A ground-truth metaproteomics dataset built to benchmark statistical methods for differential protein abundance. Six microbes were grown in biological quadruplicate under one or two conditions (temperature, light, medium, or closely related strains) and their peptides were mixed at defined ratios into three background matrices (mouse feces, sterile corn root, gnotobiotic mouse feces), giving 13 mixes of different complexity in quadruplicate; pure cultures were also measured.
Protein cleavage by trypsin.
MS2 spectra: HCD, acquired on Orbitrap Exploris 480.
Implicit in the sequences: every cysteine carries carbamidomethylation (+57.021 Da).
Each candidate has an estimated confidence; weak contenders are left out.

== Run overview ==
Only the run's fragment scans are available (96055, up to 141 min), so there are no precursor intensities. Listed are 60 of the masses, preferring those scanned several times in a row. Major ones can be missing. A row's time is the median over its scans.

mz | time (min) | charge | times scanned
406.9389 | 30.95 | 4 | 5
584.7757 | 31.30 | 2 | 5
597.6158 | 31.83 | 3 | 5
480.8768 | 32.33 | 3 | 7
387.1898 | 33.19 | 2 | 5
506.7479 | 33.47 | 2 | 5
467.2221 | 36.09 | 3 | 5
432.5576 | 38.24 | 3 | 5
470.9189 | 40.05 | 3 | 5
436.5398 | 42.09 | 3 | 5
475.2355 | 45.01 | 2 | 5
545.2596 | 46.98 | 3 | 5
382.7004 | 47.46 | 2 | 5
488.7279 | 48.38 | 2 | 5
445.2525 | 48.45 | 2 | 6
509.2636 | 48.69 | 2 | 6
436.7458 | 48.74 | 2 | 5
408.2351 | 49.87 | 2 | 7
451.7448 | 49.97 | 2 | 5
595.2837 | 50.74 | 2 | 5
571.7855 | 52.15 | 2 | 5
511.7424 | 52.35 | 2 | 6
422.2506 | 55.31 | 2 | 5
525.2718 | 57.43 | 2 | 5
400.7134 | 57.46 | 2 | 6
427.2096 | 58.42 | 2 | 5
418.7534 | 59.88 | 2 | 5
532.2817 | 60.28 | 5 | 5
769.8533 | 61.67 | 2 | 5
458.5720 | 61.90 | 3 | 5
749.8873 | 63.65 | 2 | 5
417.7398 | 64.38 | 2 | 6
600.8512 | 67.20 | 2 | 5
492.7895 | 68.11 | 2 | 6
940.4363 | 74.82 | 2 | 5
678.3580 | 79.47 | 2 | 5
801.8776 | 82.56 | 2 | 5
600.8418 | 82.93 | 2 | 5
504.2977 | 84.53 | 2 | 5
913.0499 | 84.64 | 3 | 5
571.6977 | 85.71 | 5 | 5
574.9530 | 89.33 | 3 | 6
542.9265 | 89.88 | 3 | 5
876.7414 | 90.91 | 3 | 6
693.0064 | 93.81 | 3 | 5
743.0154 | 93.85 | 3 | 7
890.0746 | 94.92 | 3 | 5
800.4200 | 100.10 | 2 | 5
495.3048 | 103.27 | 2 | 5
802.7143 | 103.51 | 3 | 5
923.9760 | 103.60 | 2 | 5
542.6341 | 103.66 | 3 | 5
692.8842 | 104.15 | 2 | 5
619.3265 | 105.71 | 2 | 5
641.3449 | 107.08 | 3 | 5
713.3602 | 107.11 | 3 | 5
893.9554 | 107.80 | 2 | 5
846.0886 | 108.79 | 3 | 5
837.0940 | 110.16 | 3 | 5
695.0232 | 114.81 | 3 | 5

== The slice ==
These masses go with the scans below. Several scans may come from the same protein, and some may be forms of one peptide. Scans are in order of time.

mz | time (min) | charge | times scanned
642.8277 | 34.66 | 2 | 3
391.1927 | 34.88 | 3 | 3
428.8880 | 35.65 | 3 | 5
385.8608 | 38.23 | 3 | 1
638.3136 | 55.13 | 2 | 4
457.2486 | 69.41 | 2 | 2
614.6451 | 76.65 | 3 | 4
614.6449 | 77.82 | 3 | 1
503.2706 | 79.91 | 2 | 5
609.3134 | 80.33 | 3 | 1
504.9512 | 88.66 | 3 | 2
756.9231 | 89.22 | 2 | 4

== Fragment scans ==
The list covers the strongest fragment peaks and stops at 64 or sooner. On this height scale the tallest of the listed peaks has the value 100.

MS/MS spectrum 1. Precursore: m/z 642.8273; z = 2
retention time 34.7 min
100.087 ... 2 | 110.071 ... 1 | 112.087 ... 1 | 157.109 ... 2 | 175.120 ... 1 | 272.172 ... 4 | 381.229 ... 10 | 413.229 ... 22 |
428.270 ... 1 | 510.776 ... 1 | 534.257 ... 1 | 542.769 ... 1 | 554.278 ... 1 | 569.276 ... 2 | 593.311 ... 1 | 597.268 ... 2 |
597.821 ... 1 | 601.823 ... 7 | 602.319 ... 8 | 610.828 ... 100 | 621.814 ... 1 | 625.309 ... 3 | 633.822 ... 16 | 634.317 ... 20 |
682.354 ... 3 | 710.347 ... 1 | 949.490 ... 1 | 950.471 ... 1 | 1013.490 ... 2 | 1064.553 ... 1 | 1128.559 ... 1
Putative peptide: LSGSDHIM[Oxidation]RPR (near certain)
Protein: Helicase (RL4618, Q1MAD7, Rhizobium johnstonii)
Ion assignments: {"immonium H": 110.071, "immonium R-NH3": 112.087, "y1-H2O": 157.109, "y1": 175.120, "y2": 272.172, "y6-CH4SO²⁺": 381.229, "y6²⁺": 413.229, "y3": 428.270, "y9-NH3²⁺": 534.257, "y9²⁺": 542.769, "b6": 597.268, "precursor-CH4SO²⁺": 610.828, "precursor-H2O²⁺": 633.822, "precursor-NH3²⁺": 634.317, "a7": 682.354, "b7": 710.347, "b9-CH4SO": 949.490, "b9": 1013.490}

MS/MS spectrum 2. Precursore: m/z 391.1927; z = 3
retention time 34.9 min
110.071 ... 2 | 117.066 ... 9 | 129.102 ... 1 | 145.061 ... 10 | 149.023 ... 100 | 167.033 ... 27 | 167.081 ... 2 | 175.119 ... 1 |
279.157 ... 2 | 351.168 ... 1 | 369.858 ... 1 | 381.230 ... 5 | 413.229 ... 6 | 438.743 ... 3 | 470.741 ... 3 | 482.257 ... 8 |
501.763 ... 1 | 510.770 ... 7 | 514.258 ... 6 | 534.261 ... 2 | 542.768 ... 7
Relative to scan 1, this peptide measures about 113.08 Da lighter. Shared peaks include scan 1's y1, y6²⁺ and y9²⁺.
Putative peptide: SGSDHIM[Oxidation]RPR (near certain)
Protein: Helicase (RL4618, Q1MAD7, Rhizobium johnstonii)
Ion assignments: {"immonium H": 110.071, "a2": 117.066, "b2": 145.061, "y1": 175.119, "precursor-CH4SO³⁺": 369.858, "y6-CH4SO²⁺": 381.230, "y6²⁺": 413.229, "y7-CH4SO²⁺": 438.743, "y7²⁺": 470.741, "y8-CH4SO²⁺": 482.257, "y9-CH4SO²⁺": 510.770, "y8²⁺": 514.258, "y9-NH3²⁺": 534.261, "y9²⁺": 542.768}

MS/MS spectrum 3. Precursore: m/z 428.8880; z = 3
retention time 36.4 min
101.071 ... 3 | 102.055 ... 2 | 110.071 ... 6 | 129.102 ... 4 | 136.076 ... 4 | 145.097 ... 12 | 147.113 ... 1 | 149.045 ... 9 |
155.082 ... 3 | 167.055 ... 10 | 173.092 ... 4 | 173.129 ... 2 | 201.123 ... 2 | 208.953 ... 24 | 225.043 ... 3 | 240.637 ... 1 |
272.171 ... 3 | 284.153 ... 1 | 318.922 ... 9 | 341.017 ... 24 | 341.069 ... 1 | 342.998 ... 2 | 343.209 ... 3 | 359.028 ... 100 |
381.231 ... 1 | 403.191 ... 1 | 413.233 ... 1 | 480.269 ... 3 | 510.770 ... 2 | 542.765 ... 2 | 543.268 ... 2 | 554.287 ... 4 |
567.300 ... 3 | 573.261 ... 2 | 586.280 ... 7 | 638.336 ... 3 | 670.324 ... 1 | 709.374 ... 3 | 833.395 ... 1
The same neutral mass as scan 1, in a different charge state, but 2 min later. The peaks in common include scan 1's y2, y6²⁺ and y9²⁺.
Putative peptide: LSGSDHIM[Oxidation]RPR (very likely)
Protein: Helicase (RL4618, Q1MAD7, Rhizobium johnstonii)
Ion assignments: {"immonium H": 110.071, "a2": 173.129, "b2": 201.123, "y2": 272.171, "y6-CH4SO²⁺": 381.231, "y6²⁺": 413.233, "y9-CH4SO²⁺": 510.770, "y9²⁺": 542.765, "y9²⁺ isotope": 543.268, "y10-CH4SO²⁺": 554.287, "y10²⁺": 586.280}

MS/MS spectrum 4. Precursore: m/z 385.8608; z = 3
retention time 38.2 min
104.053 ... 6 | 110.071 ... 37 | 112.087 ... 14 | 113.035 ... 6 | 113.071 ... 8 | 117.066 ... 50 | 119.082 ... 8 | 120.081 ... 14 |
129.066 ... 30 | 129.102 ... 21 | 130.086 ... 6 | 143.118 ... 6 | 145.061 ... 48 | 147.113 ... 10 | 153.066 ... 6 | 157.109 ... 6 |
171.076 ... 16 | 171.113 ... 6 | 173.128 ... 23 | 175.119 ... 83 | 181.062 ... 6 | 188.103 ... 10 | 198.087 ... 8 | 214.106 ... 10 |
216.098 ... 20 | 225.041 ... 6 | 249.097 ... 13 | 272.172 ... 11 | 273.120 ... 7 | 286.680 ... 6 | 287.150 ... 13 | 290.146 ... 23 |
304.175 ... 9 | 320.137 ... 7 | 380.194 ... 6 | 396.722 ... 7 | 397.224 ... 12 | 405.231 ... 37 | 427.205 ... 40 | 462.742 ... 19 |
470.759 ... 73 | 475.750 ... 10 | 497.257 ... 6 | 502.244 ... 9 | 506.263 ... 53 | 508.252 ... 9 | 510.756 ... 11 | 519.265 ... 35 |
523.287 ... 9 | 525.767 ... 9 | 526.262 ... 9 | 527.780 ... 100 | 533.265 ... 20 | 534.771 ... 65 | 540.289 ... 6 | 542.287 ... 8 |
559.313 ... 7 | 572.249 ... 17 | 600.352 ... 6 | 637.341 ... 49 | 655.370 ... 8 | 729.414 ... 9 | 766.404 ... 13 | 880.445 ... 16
Against scan 2, the neutral mass is about 16.00 Da lighter. The peaks in common include scan 2's b2 and y1. Moved by the same mass, divided by the ion's charge: that scan's y6²⁺ to 405.231, y7²⁺ to 462.742, y8²⁺ to 506.263, y9²⁺ to 534.771.
Putative peptide: SGSDHIMRPR (near certain)
Protein: Helicase (RL4618, Q1MAD7, Rhizobium johnstonii)
Ion assignments: {"immonium M": 104.053, "immonium H": 110.071, "immonium R-NH3": 112.087, "a2": 117.066, "b2": 145.061, "y1-H2O": 157.109, "y1": 175.119, "y2": 272.172, "y6-NH3²⁺": 396.722, "y6²⁺": 405.231, "y7²⁺": 462.742, "y8-H2O²⁺": 497.257, "y8²⁺": 506.263, "y9-H2O²⁺": 525.767, "y9-NH3²⁺": 526.262, "y9²⁺": 534.771, "y4-NH3": 542.287, "y4": 559.313, "y5-NH3": 655.370}

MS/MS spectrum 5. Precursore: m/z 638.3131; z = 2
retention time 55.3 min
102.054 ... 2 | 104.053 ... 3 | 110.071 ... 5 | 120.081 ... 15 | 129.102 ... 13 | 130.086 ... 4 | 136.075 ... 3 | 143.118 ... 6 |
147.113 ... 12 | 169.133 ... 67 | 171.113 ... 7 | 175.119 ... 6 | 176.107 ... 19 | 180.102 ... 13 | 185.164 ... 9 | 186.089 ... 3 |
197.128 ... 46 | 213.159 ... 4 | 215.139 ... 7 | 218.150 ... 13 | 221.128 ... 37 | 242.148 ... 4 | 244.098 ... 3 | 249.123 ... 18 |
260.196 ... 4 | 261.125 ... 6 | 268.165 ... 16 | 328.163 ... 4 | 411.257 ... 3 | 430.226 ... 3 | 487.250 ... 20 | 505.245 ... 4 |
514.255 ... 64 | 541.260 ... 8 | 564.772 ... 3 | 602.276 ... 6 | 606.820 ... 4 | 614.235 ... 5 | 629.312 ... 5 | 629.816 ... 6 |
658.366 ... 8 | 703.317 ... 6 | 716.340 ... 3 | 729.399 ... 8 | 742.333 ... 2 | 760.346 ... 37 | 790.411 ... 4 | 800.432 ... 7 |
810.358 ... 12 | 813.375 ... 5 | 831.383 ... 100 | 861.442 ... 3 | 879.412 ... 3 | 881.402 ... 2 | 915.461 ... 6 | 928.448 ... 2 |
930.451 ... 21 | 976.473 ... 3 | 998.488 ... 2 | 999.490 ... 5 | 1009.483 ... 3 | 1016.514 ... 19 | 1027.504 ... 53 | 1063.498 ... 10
Putative peptide: FTPVAGTDGPDAK (near certain)
Protein: Helicase (RL4618, Q1MAD7, Rhizobium johnstonii)
Ion assignments: {"immonium F": 120.081, "y1-H2O": 129.102, "y1-NH3": 130.086, "internal VA-CO": 143.118, "y1": 147.113, "internal PV-CO": 169.133, "internal VA": 171.113, "internal PV": 197.128, "y2": 218.150, "a2": 221.128, "b2": 249.123, "internal PVA": 268.165, "b3-H2O": 328.163, "y4": 430.226, "y5": 487.250, "y11-H2O²⁺": 505.245, "y11²⁺": 514.255, "internal PVAGTD": 541.260, "y6": 602.276, "precursor-H2O²⁺": 629.312, "precursor-H2O²⁺ isotope": 629.816, "y7": 703.317, "y8-H2O": 742.333, "y8": 760.346, "y9-H2O": 813.375, "y9": 831.383, "y10": 930.451, "y11": 1027.504}

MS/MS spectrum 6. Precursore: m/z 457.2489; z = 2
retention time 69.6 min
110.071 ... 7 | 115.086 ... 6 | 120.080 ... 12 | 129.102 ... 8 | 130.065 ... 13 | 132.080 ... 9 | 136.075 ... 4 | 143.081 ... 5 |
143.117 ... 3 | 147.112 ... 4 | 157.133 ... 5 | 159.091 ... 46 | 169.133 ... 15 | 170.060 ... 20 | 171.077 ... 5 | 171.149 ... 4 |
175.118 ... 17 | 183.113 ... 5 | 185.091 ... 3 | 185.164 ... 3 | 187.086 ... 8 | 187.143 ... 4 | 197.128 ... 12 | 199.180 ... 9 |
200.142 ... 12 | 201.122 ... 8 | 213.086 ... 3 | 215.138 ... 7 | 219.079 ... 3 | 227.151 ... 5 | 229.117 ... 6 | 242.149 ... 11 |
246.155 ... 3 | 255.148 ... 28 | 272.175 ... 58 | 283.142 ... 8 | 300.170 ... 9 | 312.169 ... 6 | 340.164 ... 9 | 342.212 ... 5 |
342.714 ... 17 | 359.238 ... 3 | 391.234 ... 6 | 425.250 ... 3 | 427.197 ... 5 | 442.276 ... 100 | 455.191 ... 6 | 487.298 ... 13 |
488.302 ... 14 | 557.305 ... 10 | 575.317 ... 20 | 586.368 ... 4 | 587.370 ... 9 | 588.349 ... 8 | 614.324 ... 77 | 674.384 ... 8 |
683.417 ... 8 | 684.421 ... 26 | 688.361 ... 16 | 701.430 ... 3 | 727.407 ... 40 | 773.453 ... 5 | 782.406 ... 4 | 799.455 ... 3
Putative peptide: WLGDPVAR (toss-up); or WIGDPVAR (toss-up)
Protein: Helicase (RL4618, Q1MAD7, Rhizobium johnstonii)
Ion assignments (top candidate): {"immonium W": 159.091, "internal PV-CO": 169.133, "y1": 175.118, "internal DP-CO": 185.091, "internal PV": 197.128, "internal DP": 213.086, "y2": 246.155, "a2": 272.175, "b2": 300.170, "y4-NH3": 425.250, "y4": 442.276, "y5": 557.305, "y6": 614.324, "y7": 727.407}
Probable co-eluting peptide: LDPVQALR, charge 2, m/z 456.27; its peaks: b2 229.117, y3 359.238, y4 487.298, y5 586.368, y6 683.417

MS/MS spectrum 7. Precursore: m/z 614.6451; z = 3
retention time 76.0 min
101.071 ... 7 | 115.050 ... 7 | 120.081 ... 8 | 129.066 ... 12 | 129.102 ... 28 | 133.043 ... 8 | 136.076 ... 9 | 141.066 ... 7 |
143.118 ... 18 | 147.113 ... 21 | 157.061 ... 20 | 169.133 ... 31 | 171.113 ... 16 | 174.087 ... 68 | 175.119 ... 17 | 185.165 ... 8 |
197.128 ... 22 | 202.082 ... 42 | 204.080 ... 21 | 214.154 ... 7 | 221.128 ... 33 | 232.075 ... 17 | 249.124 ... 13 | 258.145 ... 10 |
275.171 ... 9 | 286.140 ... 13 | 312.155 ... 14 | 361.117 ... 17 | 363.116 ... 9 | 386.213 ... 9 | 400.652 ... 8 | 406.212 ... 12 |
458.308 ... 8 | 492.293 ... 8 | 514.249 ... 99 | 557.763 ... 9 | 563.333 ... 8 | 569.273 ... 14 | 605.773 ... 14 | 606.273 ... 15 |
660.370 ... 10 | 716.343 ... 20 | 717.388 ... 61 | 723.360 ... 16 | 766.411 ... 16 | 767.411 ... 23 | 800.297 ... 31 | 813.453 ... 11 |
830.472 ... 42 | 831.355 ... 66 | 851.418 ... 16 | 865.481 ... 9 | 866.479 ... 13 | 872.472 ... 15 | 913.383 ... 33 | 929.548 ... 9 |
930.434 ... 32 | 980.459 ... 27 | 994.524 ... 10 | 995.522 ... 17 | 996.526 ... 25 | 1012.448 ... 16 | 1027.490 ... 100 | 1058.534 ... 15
Putative peptide: M[Oxidation]HAAGNSDLVIGSDGLIR (very likely)
Protein: Helicase (RL4618, Q1MAD7, Rhizobium johnstonii)
Ion assignments: {"y1": 175.119, "b8²⁺": 400.652, "y4": 458.308, "y6": 660.370, "y7": 717.388, "b8": 800.297, "y8-NH3": 813.453, "y8": 830.472, "b9": 913.383, "y9": 929.548, "b10": 1012.448}
Probable co-eluting peptide: CAEVTEFTLR, charge 2, m/z 613.30; its peaks: b2 232.075, b3 361.117, y6 766.411, y7 865.481, y8 994.524

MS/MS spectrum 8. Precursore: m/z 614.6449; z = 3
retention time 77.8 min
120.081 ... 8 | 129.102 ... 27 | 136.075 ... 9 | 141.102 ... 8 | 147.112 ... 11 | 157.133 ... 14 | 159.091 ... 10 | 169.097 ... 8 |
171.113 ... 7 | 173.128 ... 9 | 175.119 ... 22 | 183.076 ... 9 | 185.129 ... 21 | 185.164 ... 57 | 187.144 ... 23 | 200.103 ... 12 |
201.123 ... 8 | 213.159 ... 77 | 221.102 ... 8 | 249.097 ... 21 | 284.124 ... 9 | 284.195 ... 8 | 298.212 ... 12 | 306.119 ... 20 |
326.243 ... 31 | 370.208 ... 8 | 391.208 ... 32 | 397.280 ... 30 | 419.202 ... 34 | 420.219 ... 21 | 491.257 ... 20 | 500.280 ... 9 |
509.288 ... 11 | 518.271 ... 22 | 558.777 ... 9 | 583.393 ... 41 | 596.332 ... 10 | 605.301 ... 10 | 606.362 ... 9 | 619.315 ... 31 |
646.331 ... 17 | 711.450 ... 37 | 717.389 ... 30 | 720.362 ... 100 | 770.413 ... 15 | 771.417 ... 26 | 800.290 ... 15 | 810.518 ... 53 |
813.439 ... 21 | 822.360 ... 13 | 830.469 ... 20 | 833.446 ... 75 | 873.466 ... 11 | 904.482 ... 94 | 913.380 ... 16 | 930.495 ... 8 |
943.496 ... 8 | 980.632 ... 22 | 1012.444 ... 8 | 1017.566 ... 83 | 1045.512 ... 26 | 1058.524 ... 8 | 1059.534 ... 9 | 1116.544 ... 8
Same precursor as scan 7, but 2 min later. Recurring here: that scan's b8, b9, b10, y1, y7 and y8.
Putative peptide: M[Oxidation]HAAGNSDLVIGSDGLIR (very likely)
Protein: Helicase (RL4618, Q1MAD7, Rhizobium johnstonii)
Ion assignments: {"y1": 175.119, "b2-CH4SO": 221.102, "y7": 717.389, "y16-H2O²⁺": 770.413, "b8": 800.290, "y8-NH3": 813.439, "y8": 830.469, "b9": 913.380, "b10": 1012.444}
Probable co-eluting peptide: VLLALTQAGTSR, charge 2, m/z 615.36; its peaks: b2 213.159, b3 326.243, b4 397.280, y4 420.219, y5 491.257, y6 619.315, y7 720.362, y8 833.446, y9 904.482, y10 1017.566

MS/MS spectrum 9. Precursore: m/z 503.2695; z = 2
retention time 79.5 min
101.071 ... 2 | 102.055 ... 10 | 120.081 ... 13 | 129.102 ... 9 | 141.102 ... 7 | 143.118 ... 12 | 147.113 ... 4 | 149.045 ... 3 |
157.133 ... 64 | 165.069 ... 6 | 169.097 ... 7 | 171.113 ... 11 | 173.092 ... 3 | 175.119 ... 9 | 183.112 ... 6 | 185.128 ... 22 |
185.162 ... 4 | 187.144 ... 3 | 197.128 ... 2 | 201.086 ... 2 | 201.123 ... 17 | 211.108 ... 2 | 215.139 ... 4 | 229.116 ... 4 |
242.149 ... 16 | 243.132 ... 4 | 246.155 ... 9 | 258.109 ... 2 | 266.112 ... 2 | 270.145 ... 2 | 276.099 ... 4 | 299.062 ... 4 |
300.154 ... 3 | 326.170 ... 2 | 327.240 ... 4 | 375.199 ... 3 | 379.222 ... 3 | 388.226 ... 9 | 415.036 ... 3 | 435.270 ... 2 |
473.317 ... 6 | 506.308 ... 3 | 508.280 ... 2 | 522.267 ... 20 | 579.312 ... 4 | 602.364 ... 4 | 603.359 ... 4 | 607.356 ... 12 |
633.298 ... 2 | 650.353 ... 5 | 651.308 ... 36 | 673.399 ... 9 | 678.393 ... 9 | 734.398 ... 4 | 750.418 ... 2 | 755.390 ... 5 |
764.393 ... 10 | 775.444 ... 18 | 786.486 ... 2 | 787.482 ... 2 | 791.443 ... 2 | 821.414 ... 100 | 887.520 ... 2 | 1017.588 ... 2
Putative peptide: ALGLEFEAR (near certain)
Protein: Helicase (RL4618, Q1MAD7, Rhizobium johnstonii)
Ion assignments: {"immonium E": 102.055, "immonium F": 120.081, "internal LG-CO": 143.118, "a2": 157.133, "internal LG": 171.113, "internal EA-CO": 173.092, "y1": 175.119, "b2": 185.128, "internal EA": 201.086, "internal LE-CO": 215.139, "b3": 242.149, "internal LE": 243.132, "y2": 246.155, "internal GLE": 300.154, "y3": 375.199, "y4": 522.267, "y5-H2O": 633.298, "y5": 651.308, "y6": 764.393, "y7": 821.414}
Probable co-eluting peptide: M[Oxidation]QVIETLAEGLKR, charge 3, m/z 501.94; its peaks: b2 276.099, y4 473.317, y5 602.364, y6 673.399, y7 786.486

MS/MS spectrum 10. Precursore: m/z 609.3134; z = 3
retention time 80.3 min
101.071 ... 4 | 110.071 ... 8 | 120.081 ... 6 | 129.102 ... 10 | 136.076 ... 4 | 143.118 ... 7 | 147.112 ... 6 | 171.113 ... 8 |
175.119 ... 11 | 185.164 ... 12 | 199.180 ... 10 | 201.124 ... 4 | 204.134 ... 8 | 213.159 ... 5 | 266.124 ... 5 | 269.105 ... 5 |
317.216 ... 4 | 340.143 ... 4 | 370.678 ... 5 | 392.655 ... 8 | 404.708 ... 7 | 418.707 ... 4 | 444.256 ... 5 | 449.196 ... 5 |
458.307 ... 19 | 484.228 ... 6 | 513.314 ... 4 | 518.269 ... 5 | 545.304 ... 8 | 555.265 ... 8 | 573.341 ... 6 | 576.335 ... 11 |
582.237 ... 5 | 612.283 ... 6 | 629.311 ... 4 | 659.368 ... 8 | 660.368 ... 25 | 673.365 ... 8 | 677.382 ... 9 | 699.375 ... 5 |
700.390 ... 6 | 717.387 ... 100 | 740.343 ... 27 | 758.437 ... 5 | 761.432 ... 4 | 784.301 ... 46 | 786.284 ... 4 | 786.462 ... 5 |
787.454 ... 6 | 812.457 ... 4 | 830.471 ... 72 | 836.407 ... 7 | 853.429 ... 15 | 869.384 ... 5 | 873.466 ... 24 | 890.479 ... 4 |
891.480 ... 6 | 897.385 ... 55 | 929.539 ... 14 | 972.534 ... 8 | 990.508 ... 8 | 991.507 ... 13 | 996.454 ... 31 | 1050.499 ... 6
Relative to scan 8, the neutral mass is about 15.99 Da lighter. Recurring here: that scan's y1, y7 and y8. Shifted by that mass: scan 8's b8 to 784.301, b9 to 897.385, b10 to 996.454.
Putative peptide: MHAAGNSDLVIGSDGLIR (near certain)
Protein: Helicase (RL4618, Q1MAD7, Rhizobium johnstonii)
Ion assignments: {"immonium H": 110.071, "internal IG-CO": 143.118, "internal IG": 171.113, "y1": 175.119, "internal LV-CO": 185.164, "internal LV": 213.159, "b2": 269.105, "b3": 340.143, "b8²⁺": 392.655, "b9²⁺": 449.196, "y4": 458.307, "y6": 660.368, "y7-H2O": 699.375, "y7": 717.387, "b8": 784.301, "y8-H2O": 812.457, "y8": 830.471, "b9": 897.385, "y9": 929.539, "b10": 996.454}

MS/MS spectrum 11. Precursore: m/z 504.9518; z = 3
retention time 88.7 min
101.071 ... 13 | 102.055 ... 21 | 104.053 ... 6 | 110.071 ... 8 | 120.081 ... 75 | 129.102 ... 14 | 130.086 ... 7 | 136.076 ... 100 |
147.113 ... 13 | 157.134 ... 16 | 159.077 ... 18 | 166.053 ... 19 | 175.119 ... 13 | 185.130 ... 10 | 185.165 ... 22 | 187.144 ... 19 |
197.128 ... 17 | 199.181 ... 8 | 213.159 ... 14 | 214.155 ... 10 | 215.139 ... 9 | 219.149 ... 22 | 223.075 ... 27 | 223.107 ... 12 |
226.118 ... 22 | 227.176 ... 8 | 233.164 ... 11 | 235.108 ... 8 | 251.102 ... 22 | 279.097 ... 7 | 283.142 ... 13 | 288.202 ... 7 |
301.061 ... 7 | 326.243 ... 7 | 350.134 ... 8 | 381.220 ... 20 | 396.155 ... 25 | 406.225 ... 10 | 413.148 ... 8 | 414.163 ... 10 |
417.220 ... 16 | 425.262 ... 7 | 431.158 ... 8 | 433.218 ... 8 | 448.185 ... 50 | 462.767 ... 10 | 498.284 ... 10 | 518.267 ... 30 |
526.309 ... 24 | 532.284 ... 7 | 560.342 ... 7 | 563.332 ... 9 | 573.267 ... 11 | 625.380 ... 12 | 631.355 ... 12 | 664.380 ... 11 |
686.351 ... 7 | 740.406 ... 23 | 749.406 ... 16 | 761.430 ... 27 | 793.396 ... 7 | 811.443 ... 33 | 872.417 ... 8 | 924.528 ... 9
Putative peptide: VILLADEQLTGNAR (very likely)
Protein: Helicase (RL4618, Q1MAD7, Rhizobium johnstonii)
Ion assignments: {"immonium Q": 101.071, "immonium E": 102.055, "y1": 175.119, "a2": 185.165, "b2": 213.159, "b3": 326.243, "y4": 417.220, "y5": 518.267, "y6": 631.355}
Probable co-eluting peptide: QLDYALADVTHLR, charge 3, m/z 505.60; its peaks: y2 288.202, y3 425.262, y4 526.309, y5 625.380, y6 740.406, y7 811.443, y8 924.528

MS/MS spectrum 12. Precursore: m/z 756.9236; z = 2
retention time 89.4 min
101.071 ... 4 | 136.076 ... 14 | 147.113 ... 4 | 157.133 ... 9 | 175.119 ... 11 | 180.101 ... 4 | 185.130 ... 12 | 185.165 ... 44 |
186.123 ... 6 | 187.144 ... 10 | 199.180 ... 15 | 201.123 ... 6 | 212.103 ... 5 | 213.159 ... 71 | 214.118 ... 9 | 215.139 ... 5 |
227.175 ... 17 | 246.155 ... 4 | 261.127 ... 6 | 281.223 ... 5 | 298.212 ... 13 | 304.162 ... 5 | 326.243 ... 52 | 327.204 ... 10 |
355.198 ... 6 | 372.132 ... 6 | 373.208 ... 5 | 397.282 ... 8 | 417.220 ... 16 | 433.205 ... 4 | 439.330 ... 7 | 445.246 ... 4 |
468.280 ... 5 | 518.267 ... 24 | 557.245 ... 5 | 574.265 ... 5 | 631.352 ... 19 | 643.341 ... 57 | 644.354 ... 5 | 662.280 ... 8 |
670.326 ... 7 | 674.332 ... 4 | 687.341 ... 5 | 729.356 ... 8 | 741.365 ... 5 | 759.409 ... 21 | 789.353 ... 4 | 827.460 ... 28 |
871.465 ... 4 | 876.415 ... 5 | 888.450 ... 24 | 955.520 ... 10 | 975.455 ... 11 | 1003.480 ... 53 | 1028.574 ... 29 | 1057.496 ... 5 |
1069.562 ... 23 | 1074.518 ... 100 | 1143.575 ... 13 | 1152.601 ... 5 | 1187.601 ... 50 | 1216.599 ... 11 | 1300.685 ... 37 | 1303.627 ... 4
Same neutral mass as scan 11, at another charge. Recurring here: scan 11's b2, b3, y1, y4, y5 and y6.
Putative peptide: VILLADEQLTGNAR (near certain)
Protein: Helicase (RL4618, Q1MAD7, Rhizobium johnstonii)
Ion assignments: {"immonium Q": 101.071, "y1": 175.119, "a2": 185.165, "internal LT-CO": 187.144, "internal IL-CO": 199.180, "b2": 213.159, "internal LT": 215.139, "internal IL": 227.175, "y2": 246.155, "b3": 326.243, "y4": 417.220, "b4": 439.330, "y5": 518.267, "y6": 631.352, "y7": 759.409, "y8": 888.450, "y9": 1003.480, "y10-NH3": 1057.496, "y10": 1074.518, "y11": 1187.601, "y12": 1300.685}
Probable co-eluting peptide: AIIM[Oxidation]NQALPIEER, charge 2, m/z 757.41; its peaks: b2 185.130, b3 298.212, y2 304.162, y3 433.205, b4 445.246, y5 643.341, y7 827.460, b8 871.465, y8 955.520, y9 1069.562, y10 1216.599

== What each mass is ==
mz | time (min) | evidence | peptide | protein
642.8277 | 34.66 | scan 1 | LSGSDHIM[Oxidation]RPR | Helicase (Q1MAD7)
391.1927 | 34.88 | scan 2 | SGSDHIM[Oxidation]RPR | Helicase (Q1MAD7)
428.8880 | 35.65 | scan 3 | LSGSDHIM[Oxidation]RPR | Helicase (Q1MAD7)
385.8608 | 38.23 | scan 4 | SGSDHIMRPR | Helicase (Q1MAD7)
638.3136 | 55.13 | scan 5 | FTPVAGTDGPDAK | Helicase (Q1MAD7)
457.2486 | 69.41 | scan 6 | WLGDPVAR (I or L uncertain) | Helicase (Q1MAD7)
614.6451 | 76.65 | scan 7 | M[Oxidation]HAAGNSDLVIGSDGLIR | Helicase (Q1MAD7)
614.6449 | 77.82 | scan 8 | M[Oxidation]HAAGNSDLVIGSDGLIR | Helicase (Q1MAD7)
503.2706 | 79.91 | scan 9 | ALGLEFEAR | Helicase (Q1MAD7)
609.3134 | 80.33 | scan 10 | MHAAGNSDLVIGSDGLIR | Helicase (Q1MAD7)
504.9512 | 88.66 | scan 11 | VILLADEQLTGNAR | Helicase (Q1MAD7)
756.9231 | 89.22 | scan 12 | VILLADEQLTGNAR | Helicase (Q1MAD7)

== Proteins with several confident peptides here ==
- Scans 1, 2, 3, 4, 5, 6, 7, 8, 9, 10, 11 and 12: 7 peptides of Helicase (RL4618, Q1MAD7, Rhizobium johnstonii). These scans cover residues 517-529, 538-546 and 550-600 of its 1090 residues.